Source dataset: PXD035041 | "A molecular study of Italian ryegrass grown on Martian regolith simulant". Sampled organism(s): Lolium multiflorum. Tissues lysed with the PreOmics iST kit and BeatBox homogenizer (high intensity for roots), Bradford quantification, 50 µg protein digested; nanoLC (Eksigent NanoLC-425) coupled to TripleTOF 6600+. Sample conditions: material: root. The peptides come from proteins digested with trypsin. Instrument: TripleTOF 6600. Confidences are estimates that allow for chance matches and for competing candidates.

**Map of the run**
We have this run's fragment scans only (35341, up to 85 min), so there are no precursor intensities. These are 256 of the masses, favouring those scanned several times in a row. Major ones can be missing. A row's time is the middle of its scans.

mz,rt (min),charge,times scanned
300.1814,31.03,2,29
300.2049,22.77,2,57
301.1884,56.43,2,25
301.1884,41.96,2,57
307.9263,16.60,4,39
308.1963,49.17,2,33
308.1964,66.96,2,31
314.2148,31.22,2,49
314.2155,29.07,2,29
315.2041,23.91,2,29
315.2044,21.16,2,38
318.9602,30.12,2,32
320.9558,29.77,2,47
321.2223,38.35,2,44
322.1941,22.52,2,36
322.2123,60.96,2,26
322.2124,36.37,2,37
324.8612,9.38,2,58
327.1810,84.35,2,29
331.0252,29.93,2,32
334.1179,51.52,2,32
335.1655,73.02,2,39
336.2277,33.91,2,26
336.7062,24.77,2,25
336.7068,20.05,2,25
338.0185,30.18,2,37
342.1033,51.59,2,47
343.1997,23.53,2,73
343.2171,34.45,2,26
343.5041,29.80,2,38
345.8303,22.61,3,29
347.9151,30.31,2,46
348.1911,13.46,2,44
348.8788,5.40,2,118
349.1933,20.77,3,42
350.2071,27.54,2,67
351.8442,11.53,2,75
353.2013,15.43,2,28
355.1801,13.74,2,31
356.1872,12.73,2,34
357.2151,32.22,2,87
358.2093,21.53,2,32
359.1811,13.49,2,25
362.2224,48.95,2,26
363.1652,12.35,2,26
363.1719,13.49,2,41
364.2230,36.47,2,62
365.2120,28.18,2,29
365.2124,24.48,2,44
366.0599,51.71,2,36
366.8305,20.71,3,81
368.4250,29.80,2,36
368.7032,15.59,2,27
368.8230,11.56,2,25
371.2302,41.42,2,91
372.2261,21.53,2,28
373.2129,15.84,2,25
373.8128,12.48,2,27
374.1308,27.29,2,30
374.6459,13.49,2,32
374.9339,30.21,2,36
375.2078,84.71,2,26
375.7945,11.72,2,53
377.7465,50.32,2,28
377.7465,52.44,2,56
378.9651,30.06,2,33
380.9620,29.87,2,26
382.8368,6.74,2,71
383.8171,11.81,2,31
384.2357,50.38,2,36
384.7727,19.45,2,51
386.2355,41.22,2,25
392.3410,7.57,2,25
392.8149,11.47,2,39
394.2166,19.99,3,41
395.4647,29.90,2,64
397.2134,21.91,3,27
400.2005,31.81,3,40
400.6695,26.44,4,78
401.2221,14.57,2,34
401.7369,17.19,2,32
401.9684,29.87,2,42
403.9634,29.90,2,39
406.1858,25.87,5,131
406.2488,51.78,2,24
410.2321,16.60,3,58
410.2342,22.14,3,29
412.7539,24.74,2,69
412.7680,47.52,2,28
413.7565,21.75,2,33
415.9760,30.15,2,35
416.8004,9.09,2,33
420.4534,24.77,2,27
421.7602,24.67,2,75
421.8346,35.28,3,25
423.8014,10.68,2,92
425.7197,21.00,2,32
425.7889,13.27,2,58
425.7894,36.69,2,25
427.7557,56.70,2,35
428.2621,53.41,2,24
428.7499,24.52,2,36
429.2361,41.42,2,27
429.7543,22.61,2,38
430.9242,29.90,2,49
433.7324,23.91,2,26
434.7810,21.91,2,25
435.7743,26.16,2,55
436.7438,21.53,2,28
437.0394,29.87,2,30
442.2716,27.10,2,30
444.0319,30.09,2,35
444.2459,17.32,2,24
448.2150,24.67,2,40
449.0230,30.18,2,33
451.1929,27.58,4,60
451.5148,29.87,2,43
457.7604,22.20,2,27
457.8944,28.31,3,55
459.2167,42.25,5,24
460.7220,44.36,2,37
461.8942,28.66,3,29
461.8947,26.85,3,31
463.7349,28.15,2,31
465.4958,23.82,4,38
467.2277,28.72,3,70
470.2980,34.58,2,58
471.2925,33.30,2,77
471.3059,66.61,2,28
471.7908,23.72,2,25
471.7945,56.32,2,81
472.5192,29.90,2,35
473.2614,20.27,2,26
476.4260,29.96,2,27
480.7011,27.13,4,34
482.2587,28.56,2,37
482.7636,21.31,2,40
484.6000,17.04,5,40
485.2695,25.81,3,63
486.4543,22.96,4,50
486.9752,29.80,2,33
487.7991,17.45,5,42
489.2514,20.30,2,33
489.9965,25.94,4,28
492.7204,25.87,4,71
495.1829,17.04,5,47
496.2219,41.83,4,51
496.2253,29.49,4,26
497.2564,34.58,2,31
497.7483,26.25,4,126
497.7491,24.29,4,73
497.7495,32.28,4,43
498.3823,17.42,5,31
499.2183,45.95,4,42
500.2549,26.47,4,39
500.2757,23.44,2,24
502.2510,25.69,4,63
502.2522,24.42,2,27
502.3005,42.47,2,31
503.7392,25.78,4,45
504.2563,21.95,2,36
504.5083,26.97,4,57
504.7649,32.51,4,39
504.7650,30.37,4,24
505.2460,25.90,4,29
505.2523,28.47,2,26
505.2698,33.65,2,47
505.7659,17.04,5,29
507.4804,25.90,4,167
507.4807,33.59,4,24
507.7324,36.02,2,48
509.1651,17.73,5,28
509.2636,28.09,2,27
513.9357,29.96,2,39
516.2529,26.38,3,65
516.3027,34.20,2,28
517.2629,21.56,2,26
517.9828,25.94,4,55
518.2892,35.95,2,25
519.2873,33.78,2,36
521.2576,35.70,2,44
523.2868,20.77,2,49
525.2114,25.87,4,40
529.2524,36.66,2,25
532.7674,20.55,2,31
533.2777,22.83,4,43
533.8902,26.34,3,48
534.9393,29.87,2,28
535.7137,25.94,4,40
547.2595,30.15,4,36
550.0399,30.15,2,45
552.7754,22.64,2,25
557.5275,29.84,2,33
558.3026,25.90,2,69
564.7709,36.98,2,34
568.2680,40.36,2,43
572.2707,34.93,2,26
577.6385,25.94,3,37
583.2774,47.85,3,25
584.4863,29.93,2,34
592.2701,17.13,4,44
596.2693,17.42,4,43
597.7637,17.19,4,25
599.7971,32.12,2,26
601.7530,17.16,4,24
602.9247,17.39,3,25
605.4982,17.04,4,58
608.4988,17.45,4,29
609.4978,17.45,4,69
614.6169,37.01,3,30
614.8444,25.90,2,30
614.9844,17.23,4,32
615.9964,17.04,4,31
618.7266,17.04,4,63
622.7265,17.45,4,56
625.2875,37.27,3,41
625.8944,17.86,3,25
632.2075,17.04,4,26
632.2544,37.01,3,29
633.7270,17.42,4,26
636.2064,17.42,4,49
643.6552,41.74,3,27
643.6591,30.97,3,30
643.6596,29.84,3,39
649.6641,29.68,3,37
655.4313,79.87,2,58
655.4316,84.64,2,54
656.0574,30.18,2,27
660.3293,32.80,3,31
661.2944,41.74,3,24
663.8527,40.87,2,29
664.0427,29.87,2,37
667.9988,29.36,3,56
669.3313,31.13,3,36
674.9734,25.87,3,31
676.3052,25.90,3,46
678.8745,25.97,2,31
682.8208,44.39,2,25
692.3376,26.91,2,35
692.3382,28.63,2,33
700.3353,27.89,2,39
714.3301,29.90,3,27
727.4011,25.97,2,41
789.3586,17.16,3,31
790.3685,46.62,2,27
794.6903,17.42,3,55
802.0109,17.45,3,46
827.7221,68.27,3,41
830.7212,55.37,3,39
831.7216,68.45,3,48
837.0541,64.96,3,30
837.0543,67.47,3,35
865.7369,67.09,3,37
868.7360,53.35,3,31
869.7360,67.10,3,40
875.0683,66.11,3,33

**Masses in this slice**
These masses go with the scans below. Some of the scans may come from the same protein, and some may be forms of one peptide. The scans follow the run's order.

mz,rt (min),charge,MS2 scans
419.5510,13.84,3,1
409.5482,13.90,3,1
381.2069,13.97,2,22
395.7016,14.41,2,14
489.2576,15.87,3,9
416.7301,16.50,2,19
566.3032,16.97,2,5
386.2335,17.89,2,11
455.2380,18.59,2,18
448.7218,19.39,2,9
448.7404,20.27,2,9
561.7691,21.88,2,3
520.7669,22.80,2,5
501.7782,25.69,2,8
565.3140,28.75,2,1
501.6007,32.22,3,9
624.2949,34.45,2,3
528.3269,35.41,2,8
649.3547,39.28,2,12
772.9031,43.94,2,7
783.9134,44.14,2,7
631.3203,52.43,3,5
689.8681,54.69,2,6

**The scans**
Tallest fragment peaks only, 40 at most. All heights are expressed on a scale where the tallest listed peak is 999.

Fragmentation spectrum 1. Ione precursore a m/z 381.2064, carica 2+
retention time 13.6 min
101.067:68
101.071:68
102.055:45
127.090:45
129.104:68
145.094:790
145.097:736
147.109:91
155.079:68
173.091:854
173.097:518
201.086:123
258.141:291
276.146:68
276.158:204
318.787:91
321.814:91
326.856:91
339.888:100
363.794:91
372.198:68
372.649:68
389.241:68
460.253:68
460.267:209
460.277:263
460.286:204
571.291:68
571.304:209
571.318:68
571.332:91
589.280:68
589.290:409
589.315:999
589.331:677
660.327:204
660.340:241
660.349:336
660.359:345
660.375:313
Sequence: TAEAIEK [0.99]
Peak annotations:
y5 589.315
b2 173.091
a2 145.097
y6 660.359
y2-H2O 258.141
y4 460.277
y5-H2O 571.304
y2 276.158
int(AE) 201.086
y1 147.109
y1-H2O 129.104
b2-H2O 155.079
p-H2O²⁺ 372.198
y3 389.241
Imm-E 102.055

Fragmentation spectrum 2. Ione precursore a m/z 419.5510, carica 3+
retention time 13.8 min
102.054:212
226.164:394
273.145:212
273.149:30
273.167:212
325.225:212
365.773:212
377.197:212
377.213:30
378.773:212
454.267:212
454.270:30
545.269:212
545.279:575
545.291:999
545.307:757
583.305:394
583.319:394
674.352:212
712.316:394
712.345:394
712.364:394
Sequence: KPVEEEPATEK [0.99]
Peak annotations:
y5 545.291
b5 583.305
b6 712.345
Imm-E 102.054
b3 325.225
y3 377.197
b4 454.267
y6 674.352
y5²⁺ 273.149

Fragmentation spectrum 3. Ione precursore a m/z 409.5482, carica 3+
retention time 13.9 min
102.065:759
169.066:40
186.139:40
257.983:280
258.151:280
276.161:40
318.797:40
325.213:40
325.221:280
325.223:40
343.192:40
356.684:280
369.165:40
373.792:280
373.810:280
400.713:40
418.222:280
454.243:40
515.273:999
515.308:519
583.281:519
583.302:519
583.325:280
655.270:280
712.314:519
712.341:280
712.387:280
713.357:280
Sequence: KPVEEEPAAEK [0.98]
Peak annotations:
y5 515.273
b5 583.302
y5²⁺ 258.151
b6²⁺ 356.684
y4 418.222
b6 712.341
y2 276.161
b3 325.223

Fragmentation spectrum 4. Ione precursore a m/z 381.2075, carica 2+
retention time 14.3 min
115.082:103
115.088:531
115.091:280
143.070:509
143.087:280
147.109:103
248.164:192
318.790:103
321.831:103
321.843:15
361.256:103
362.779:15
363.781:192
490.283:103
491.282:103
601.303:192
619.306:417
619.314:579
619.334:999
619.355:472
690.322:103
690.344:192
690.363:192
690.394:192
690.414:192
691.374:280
Sequence: AAEELTK [0.98]
Peak annotations:
y5 619.334
a2 115.088
y2 248.164
y5-H2O 601.303
y6 690.363
y1 147.109
y3 361.256
y4 490.283

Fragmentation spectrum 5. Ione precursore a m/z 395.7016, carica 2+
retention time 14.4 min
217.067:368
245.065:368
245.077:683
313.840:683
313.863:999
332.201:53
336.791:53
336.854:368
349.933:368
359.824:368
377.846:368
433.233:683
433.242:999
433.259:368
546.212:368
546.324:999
Sequence: DEITNAK [0.99]
Peak annotations:
y4 433.242
y5 546.324
b2 245.077
y3 332.201

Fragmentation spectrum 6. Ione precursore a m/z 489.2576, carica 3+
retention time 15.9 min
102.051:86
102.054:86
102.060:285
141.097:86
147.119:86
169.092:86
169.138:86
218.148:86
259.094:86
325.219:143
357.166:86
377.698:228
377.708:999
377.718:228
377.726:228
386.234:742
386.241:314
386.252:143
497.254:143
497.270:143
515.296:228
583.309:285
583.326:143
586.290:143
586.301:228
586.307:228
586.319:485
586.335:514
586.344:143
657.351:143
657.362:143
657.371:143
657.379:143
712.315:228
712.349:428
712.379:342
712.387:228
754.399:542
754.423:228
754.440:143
Sequence: KPVEEEPAAEPAAK [0.99]
Peak annotations:
y8²⁺ 377.708
y8 754.399
y6 586.319
b6 712.349
y4 386.241
b5 583.309
y5 515.296
b3 325.219
y5-H2O 497.270
y7 657.362
Imm-E 102.054
y1 147.119
y2 218.148
int(EE) 259.094

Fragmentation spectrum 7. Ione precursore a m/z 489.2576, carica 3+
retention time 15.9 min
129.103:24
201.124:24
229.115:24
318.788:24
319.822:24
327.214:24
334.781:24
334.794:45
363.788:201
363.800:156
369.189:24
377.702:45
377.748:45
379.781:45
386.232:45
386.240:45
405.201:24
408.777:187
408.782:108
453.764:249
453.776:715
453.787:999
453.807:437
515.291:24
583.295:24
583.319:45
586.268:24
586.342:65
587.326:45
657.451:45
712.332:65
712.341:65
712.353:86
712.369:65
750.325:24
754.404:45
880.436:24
The same precursor as scan 6 and at about the same time. Shared peaks include scan 6's b5, b6, y4, y5, y8 and y8²⁺.
Sequence: KPVEEEPAAEPAAK [0.90]
Peak annotations:
b6 712.353
y6 586.342
y8²⁺ 377.702
y4 386.240
b5 583.319
y8 754.404
y1-H2O 129.103
y2-NH3 201.124
y8-NH3²⁺ 369.189
b7²⁺ 405.201
y5 515.291
b8 880.436

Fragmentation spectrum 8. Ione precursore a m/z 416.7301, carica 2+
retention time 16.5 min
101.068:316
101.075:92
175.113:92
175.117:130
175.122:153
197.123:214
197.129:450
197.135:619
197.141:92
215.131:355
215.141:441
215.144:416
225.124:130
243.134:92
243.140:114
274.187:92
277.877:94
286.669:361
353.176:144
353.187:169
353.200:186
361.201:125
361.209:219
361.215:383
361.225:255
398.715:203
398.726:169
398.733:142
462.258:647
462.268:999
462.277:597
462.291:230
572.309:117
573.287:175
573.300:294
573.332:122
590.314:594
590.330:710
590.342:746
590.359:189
Sequence: EIQTSVR [0.99]
Peak annotations:
y4 462.268
y5 590.330
a2 215.141
y3 361.215
y5-H2O²⁺ 286.669
Imm-Q 101.068
y5-NH3 573.300
b3-H2O 353.187
y1 175.117
b2-H2O 225.124
y5-H2O 572.309
b2 243.134
y2 274.187

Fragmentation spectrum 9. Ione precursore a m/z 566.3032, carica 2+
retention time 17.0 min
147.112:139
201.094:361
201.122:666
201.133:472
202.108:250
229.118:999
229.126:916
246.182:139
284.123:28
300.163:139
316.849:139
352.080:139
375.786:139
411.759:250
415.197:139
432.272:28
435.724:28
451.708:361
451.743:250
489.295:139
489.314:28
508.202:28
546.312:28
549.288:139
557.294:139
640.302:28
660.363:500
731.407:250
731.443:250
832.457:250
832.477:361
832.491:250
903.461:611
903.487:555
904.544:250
Sequence: VEATANGGSVVK [0.99]
Peak annotations:
b2 229.118
a2 201.122
y10 903.487
y7 660.363
y8 731.407
y9 832.457
y1 147.112
y2 246.182
b3 300.163
y5 489.295
p-H2O²⁺ 557.294
y4 432.272
y6 546.312

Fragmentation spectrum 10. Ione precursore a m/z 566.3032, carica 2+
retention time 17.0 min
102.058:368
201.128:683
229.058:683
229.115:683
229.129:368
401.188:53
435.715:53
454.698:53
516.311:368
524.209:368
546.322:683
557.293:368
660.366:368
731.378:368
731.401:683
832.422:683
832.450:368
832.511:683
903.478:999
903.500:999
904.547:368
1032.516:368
The same precursor as scan 9 and at about the same time. Recurring here: scan 9's b2, y6, y7, y8, y9 and y10.
Sequence: VEATANGGSVVK [0.99]
Peak annotations:
y10 903.500
a2 201.128
b2 229.115
y6 546.322
y8 731.401
Imm-E 102.058
p-H2O²⁺ 557.293
y7 660.366
y9 832.450
y11 1032.516
b4 401.188

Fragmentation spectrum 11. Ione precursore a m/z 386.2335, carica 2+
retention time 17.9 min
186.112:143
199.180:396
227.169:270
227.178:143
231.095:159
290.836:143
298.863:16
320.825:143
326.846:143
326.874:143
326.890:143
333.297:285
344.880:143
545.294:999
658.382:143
Sequence: LITEAPK [0.90]
Peak annotations:
y5 545.294
a2 199.180
int(TE) 231.095
b2 227.178
y6 658.382

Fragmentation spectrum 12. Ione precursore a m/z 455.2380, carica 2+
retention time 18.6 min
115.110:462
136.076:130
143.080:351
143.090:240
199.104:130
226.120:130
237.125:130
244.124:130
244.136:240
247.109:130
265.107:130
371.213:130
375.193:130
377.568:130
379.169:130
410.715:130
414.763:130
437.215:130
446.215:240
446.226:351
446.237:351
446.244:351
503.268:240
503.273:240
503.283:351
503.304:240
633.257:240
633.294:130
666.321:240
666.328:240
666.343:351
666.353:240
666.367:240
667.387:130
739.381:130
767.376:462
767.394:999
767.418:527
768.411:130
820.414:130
Sequence: AATYDQIK [0.70]; else something else [0.30]
Peak annotations:
y6 767.394
b2 143.080
p-H2O²⁺ 446.237
y4 503.283
y5 666.343
b6-NH3 633.257
Imm-Y 136.076
b3-H2O 226.120
b3 244.124
y6-H2O²⁺ 375.193
y7-H2O²⁺ 410.715
y7-H2O 820.414

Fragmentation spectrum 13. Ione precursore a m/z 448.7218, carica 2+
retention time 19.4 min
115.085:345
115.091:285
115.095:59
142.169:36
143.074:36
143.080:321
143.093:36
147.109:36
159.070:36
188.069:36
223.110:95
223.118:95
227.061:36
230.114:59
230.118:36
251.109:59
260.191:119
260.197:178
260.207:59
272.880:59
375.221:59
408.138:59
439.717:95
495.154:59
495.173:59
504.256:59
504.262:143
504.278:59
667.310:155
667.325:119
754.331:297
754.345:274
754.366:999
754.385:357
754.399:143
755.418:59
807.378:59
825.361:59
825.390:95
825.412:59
Sequence: AASYEDIK [0.99]
Peak annotations:
y6 754.366
a2 115.085
b2 143.080
y2 260.197
y4 504.262
y5 667.325
p-H2O²⁺ 439.717
y7 825.390
b3 230.114
y3 375.221
int(YED) 408.138
int(SYED) 495.173
y7-H2O 807.378
y1 147.109

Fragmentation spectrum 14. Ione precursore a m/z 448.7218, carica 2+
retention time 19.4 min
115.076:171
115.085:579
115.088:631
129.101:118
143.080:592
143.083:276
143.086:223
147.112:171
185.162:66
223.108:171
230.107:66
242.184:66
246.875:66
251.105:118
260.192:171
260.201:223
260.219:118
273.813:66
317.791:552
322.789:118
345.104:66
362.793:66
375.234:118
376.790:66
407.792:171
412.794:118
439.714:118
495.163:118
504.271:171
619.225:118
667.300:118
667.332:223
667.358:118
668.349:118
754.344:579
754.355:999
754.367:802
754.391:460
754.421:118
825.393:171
Same precursor as scan 13 and at about the same time. The peaks in common include scan 13's b2, b3, y1, y2, y4, y5, y6 and y7.
Sequence: AASYEDIK [0.99]
Peak annotations:
y6 754.367
a2 115.085
b2 143.083
y2 260.201
y5 667.332
y1 147.112
y4 504.271
y7 825.393
y1-H2O 129.101
y3 375.234
p-H2O²⁺ 439.714
b6-H2O 619.225
b3 230.107
y2-H2O 242.184

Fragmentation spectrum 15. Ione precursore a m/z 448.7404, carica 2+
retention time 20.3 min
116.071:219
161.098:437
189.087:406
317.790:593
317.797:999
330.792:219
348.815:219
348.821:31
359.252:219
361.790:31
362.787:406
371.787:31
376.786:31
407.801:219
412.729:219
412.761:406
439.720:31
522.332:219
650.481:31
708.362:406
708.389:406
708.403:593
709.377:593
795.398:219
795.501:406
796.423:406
Sequence: TSGEYLVK [0.85]; else something else [0.15]
Peak annotations:
a2 161.098
b2 189.087
y6 708.389
y3 359.252
y4 522.332
y7 795.398
p-H2O²⁺ 439.720

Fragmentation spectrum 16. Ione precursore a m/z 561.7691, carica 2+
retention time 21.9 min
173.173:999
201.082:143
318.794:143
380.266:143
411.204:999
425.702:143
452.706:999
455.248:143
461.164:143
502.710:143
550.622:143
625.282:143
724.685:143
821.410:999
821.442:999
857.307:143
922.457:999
Sequence: AETPVM[Dioxidation]DSLK [0.40]; else something else [0.60]
Peak annotations:
y7²⁺ 411.204
y8-H2O²⁺ 452.706
y7 821.410
y8 922.457
b2 201.082
y5 625.282

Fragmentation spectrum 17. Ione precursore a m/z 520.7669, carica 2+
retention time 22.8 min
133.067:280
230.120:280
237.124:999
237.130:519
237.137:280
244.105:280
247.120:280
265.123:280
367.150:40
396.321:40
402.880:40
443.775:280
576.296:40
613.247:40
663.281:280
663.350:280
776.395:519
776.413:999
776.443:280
Sequence: TYISGDGISK [0.90]
Peak annotations:
a2 237.124
y8 776.413
b2 265.123
y7 663.350
y6 576.296

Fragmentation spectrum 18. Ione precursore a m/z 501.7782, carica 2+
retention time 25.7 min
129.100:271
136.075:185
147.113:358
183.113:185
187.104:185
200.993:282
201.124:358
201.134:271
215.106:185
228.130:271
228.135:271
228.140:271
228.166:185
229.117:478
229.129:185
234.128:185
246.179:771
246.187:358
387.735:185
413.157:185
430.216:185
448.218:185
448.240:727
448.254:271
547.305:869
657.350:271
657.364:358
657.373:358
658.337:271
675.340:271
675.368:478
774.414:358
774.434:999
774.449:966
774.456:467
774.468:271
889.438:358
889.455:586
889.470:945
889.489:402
Sequence: LDVQVSDVK [0.99]
Peak annotations:
y7 774.434
y8 889.470
y5 547.305
y2 246.179
y4 448.240
b2 229.117
y6 675.368
y1 147.113
a2 201.124
y6-H2O 657.364
y1-H2O 129.100
int(VQ) 228.135
y6-NH3 658.337
int(VS) 187.104
int(DV) 215.106

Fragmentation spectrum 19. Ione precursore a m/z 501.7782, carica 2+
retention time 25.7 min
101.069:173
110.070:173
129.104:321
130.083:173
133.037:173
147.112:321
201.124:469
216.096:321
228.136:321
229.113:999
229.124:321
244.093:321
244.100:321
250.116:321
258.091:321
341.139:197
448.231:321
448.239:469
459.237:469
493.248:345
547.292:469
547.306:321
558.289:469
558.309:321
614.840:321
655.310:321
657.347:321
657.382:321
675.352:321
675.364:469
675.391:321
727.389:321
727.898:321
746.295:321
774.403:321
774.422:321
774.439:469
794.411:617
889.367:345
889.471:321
The same precursor as scan 18 and at about the same time. Shared peaks include that scan's b2, y1, y4, y5, y6, y7 and y8.
Sequence: LDVQVSDVK [0.99]
Peak annotations:
b2 229.113
a2 201.124
y4 448.239
y6 675.364
y7 774.439
y1-H2O 129.104
y1 147.112
y5 547.306
y6-H2O 657.347
y8 889.471
Imm-Q 101.069
y1-NH3 130.083

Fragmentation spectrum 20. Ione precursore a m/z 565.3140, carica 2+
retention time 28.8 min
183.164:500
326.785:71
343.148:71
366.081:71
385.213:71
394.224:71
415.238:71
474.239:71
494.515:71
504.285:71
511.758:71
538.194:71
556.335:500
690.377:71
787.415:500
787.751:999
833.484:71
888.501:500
Sequence: QITPSVLSER [0.90]
Peak annotations:
p-H2O²⁺ 556.335
y7 787.415
y8 888.501
y7-H2O²⁺ 385.213
y7²⁺ 394.224
y4 504.285
y6 690.377

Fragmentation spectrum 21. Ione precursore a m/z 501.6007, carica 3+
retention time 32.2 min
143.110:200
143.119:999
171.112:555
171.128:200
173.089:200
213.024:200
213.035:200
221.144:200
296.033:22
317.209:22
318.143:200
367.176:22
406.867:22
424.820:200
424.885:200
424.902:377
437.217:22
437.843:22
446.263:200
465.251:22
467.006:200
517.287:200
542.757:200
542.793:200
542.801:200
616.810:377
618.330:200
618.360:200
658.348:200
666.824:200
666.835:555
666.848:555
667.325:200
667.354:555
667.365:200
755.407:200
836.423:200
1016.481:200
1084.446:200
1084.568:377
Sequence: AVTFSELHTAEGLK [0.99]
Peak annotations:
a2 143.119
b2 171.112
y12²⁺ 666.848
y12²⁺ isotope 667.354
y10 1084.568
y4 446.263
y5 517.287
y10²⁺ 542.793
y6 618.360
y12-NH3²⁺ 658.348
y7 755.407
y3 317.209

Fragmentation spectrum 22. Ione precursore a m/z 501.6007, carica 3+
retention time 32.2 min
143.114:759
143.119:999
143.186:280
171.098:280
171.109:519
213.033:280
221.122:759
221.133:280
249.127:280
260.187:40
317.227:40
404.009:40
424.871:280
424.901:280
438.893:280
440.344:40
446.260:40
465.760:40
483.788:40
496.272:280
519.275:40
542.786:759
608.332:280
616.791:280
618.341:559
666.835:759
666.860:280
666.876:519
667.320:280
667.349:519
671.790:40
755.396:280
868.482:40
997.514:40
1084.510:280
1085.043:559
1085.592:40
Same precursor as scan 21 and at about the same time. Recurring here: scan 21's b2, y4, y7, y10²⁺ and y12²⁺.
Sequence: AVTFSELHTAEGLK [0.99]
Peak annotations:
a2 143.119
y10²⁺ 542.786
y12²⁺ 666.835
y6 618.341
b2 171.109
y7 755.396
y10 1084.510
y2 260.187
y3 317.227
y4 446.260
y8 868.482
y9 997.514

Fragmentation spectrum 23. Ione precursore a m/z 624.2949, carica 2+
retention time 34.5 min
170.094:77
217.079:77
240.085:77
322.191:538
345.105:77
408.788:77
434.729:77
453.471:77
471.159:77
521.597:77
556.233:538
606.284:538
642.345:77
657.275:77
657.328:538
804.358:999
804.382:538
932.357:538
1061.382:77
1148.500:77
Sequence: VSEQFTAM[Dioxidation]FR [0.85]; else something else [0.15]
Peak annotations:
y2 322.191
y4 556.233
y5 657.328
y6 804.382
y9 1148.500

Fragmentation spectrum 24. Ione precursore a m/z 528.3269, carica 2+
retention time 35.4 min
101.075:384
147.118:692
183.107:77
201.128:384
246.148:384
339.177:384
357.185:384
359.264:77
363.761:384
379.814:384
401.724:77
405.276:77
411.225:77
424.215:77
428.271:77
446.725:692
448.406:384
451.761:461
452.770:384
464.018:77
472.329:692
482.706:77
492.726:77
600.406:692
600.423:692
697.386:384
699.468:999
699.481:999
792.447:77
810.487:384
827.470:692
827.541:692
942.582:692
Sequence: LDQVQLLVK [0.99]
Peak annotations:
y6 699.481
y1 147.118
y5 600.406
y7 827.541
y8 942.582
a2 201.128
b3-H2O 339.177
b3 357.185
b6 697.386
b7 810.487
y3 359.264
b7-H2O 792.447

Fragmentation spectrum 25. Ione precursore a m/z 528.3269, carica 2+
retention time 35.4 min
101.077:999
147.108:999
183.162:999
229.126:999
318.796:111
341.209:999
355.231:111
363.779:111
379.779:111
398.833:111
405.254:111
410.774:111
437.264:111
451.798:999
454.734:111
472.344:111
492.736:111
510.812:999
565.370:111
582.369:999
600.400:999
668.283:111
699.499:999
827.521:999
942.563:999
The same precursor as scan 24 and at about the same time. Shared peaks include scan 24's y5, y7 and y8.
Sequence: LDQVQLLVK [0.99]
Peak annotations:
y1 147.108
b2 229.126
int(VQL) 341.209
y5 600.400
y6 699.499
y7 827.521
y8 942.563
int(QLL) 355.231
y4 472.344

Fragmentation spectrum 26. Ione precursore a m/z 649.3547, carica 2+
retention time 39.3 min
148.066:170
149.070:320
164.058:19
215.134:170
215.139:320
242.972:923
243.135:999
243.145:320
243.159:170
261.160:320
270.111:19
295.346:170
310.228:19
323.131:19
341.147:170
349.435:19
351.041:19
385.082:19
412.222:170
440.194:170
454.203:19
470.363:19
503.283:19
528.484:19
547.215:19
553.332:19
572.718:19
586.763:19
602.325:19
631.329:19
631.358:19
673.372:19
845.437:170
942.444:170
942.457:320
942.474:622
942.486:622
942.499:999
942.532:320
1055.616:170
Sequence: LEIPDGAVLENK [0.75]; else LEIPDGAVIENK [0.25]
Leucine and isoleucine cannot be told apart here.
Peak annotations (best match):
b2 243.135
y9 942.486
a2 215.139
y2-H2O 243.145
y2 261.160
int(PDGA) 341.147
y8 845.437
int(PDG) 270.111
y4 503.283
y6 673.372

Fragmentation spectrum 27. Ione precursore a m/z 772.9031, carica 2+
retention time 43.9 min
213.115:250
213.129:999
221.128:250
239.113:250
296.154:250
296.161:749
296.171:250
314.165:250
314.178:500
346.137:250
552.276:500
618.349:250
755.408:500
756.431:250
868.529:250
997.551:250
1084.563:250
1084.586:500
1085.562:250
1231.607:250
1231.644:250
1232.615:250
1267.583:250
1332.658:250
Relative to scan 21, this peptide measures about 42.01 Da heavier. Shared peaks include that scan's y6, y7 and y10. Shifted by that mass: that scan's b2 to 213.129.
Sequence: [Acetyl]-AVTFSELHTAEGLK [0.90]
Peak annotations:
b2 213.129
b3-H2O 296.161
y7 755.408
int(HT) 239.113
b3 314.165
y6 618.349
y9 997.551
y10 1084.563
y10 isotope 1085.562
y11 1231.644
b12-H2O 1267.583
y12 1332.658

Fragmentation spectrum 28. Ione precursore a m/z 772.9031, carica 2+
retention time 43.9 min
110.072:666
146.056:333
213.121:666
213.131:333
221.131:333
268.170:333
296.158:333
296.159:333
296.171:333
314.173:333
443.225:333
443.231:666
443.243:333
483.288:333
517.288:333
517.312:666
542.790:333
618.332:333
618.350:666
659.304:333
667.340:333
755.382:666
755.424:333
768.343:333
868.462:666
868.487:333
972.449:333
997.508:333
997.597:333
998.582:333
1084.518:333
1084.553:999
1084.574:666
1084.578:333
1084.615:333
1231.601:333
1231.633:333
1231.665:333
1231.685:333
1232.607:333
The same precursor as scan 27 and at about the same time. The peaks in common include that scan's b3, y6, y7, y10 and y11.
Sequence: [Acetyl]-AVTFSELHTAEGLK [0.99]
Peak annotations:
Imm-H 110.072
b2 213.121
b4-H2O 443.231
y6 618.350
y10 1084.574
b3-H2O 296.159
b3 314.173
y5 517.288
y10²⁺ 542.790
b6-H2O 659.304
y7 755.424
y8 868.487
y9 997.508
y11 1231.633

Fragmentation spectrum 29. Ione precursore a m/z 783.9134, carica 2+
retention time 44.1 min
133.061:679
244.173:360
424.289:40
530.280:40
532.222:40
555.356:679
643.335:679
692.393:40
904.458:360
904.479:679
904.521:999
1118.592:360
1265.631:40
Sequence: [Acetyl]-ATSFTLPDHPTLPK [0.90]
Peak annotations:
y5 555.356
y8 904.479
y2 244.173
y10 1118.592
b5-H2O 532.222
y6 692.393
y11 1265.631

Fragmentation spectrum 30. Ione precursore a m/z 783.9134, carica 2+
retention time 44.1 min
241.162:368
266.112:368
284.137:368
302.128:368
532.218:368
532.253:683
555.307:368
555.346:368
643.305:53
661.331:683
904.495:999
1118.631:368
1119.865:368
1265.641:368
The same precursor as scan 29 and at about the same time. Shared peaks include scan 29's y5, y8 and y11.
Sequence: [Acetyl]-ATSFTLPDHPTLPK [0.90]
Peak annotations:
y8 904.495
b5-H2O 532.253
int(PDHPTL) 661.331
b3 302.128
y5 555.346
y10 1118.631
y11 1265.641

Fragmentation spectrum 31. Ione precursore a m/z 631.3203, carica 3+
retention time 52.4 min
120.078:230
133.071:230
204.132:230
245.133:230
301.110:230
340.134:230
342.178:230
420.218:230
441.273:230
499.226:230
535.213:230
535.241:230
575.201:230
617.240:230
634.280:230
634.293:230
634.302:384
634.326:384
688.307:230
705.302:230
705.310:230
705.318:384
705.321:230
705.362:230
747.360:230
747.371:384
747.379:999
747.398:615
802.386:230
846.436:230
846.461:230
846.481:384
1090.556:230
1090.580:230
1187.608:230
Sequence: ANDQYLPPFVIVDESGK [0.99]
Peak annotations:
y7 747.379
y6 634.302
Imm-F 120.078
y2 204.132
int(PF) 245.133
b3 301.110
int(PPF) 342.178
y4 420.218
y5 535.241
b5-NH3 575.201
b6-NH3 688.307
b6 705.321
b7 802.386
y8 846.461
y10 1090.580
y11 1187.608

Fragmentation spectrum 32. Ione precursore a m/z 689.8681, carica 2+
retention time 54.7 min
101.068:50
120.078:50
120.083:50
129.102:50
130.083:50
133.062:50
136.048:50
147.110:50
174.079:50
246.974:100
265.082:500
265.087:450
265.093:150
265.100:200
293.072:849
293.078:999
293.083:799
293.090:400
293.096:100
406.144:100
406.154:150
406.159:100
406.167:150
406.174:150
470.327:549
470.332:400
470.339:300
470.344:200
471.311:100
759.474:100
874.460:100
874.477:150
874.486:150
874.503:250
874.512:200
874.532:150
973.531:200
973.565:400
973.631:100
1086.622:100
Sequence: M[Dioxidation]ELVDAAFPLLK [0.85]; else something else [0.15]
Peak annotations:
b2 293.078
a2 265.087
y4 470.332
y9 973.565
y8 874.503
b3 406.167
y7 759.474
y10 1086.622
Imm-F 120.083
y1-H2O 129.102
y1-NH3 130.083
y1 147.110

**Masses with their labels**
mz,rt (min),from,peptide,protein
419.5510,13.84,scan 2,KPVEEEPATEK,a variant or close relative of Histone H2B (A0AAD8QGL9)
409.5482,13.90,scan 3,KPVEEEPAAEK,Histone H2B (A0AAD8QGL9)
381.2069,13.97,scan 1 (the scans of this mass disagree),TAEAIEK,UDP-glucose 6-dehydrogenase (A0AAD8W839)
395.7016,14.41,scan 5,DEITNAK,Bet v I/Major latex protein domain-containing protein (A0AAD8SEQ1)
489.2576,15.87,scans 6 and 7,KPVEEEPAAEPAAK,a variant or close relative of Histone H2B (A0AAD8QGL9)
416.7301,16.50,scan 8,EIQTSVR,Histone H2B (A0AAD8QGL9)
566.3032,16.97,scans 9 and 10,VEATANGGSVVK,Bet v I/Major latex protein domain-containing protein (A0AAD8SEQ1)
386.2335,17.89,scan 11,LITEAPK,40S ribosomal protein S25 (A0AAD8QTW5)
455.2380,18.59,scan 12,AATYDQIK (uncertain),"a variant or close relative of Glyceraldehyde-3-phosphate dehydrogenase (A0AAD8QWT0), if the peptide is right"
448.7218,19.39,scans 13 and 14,AASYEDIK,Glyceraldehyde-3-phosphate dehydrogenase (A0AAD8QWT0)
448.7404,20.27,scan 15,TSGEYLVK,"phosphoglycerate mutase (2,3-diphosphoglycerate-independent) (A0AAD8T1B4)"
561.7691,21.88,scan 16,AETPVM[Dioxidation]DSLK (only a guess),"phosphoglycerate mutase (2,3-diphosphoglycerate-independent) (A0AAD8T1B4), if the peptide is right"
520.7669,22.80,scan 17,TYISGDGISK,Translation elongation factor EF1B beta/delta subunit guanine nucleotide exchange domain-containing protein (A0AAD8WRU0)
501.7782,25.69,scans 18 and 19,LDVQVSDVK,Malate dehydrogenase (A0AAD8X5C8)
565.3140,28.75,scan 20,QITPSVLSER,40S ribosomal protein S25 (A0AAD8QTW5)
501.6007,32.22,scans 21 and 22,AVTFSELHTAEGLK,Translation elongation factor EF1B beta/delta subunit guanine nucleotide exchange domain-containing protein (A0AAD8WRU0)
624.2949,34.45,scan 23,VSEQFTAM[Dioxidation]FR,Tubulin beta chain (A0AAD8W4J8)
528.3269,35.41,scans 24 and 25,LDQVQLLVK,"phosphoglycerate mutase (2,3-diphosphoglycerate-independent) (A0AAD8T1B4)"
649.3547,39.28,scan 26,LEIPDGAVLENK (I or L uncertain),UTP--glucose-1-phosphate uridylyltransferase (A0AAD8RVZ5)
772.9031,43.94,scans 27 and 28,[Acetyl]-AVTFSELHTAEGLK,Translation elongation factor EF1B beta/delta subunit guanine nucleotide exchange domain-containing protein (A0AAD8WRU0)
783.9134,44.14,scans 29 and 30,[Acetyl]-ATSFTLPDHPTLPK,"phosphoglycerate mutase (2,3-diphosphoglycerate-independent) (A0AAD8T1B4)"
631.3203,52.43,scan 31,ANDQYLPPFVIVDESGK,"phosphoglycerate mutase (2,3-diphosphoglycerate-independent) (A0AAD8T1B4)"
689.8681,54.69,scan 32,M[Dioxidation]ELVDAAFPLLK,Malate dehydrogenase (A0AAD8X5C8)

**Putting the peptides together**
- Scans 2, 3, 6, 7 and 8: 4 peptides of Histone H2B (QYE76_048322, A0AAD8QGL9) or of its close relatives.
- Scans 5, 9 and 10: 2 peptides of Bet v I/Major latex protein domain-containing protein (QYE76_068572, A0AAD8SEQ1). These scans cover residues 106-117 and 132-138 of its 160 residues.
- Scans 11 and 20: 2 peptides of 40S ribosomal protein S25 (QYE76_030751, A0AAD8QTW5). These scans cover residues 51-57 and 60-69 of its 108 residues.
- Scans 15, 24, 25, 29, 30 and 31: 4 peptides of phosphoglycerate mutase (2,3-diphosphoglycerate-independent) (QYE76_055733, A0AAD8T1B4). These scans cover residues 2-15, 140-148, 250-266 and 338-345 of its 556 residues. Scan 16 may belong here too.
- Scans 17, 21, 22, 27 and 28: 2 peptides of Translation elongation factor EF1B beta/delta subunit guanine nucleotide exchange domain-containing protein (QYE76_039028, A0AAD8WRU0). These scans cover residues 2-15 and 25-34 of its 219 residues.
- Scans 18, 19 and 32: 2 peptides of Malate dehydrogenase (QYE76_011482, A0AAD8X5C8). These scans cover residues 57-68 and 173-181 of its 333 residues.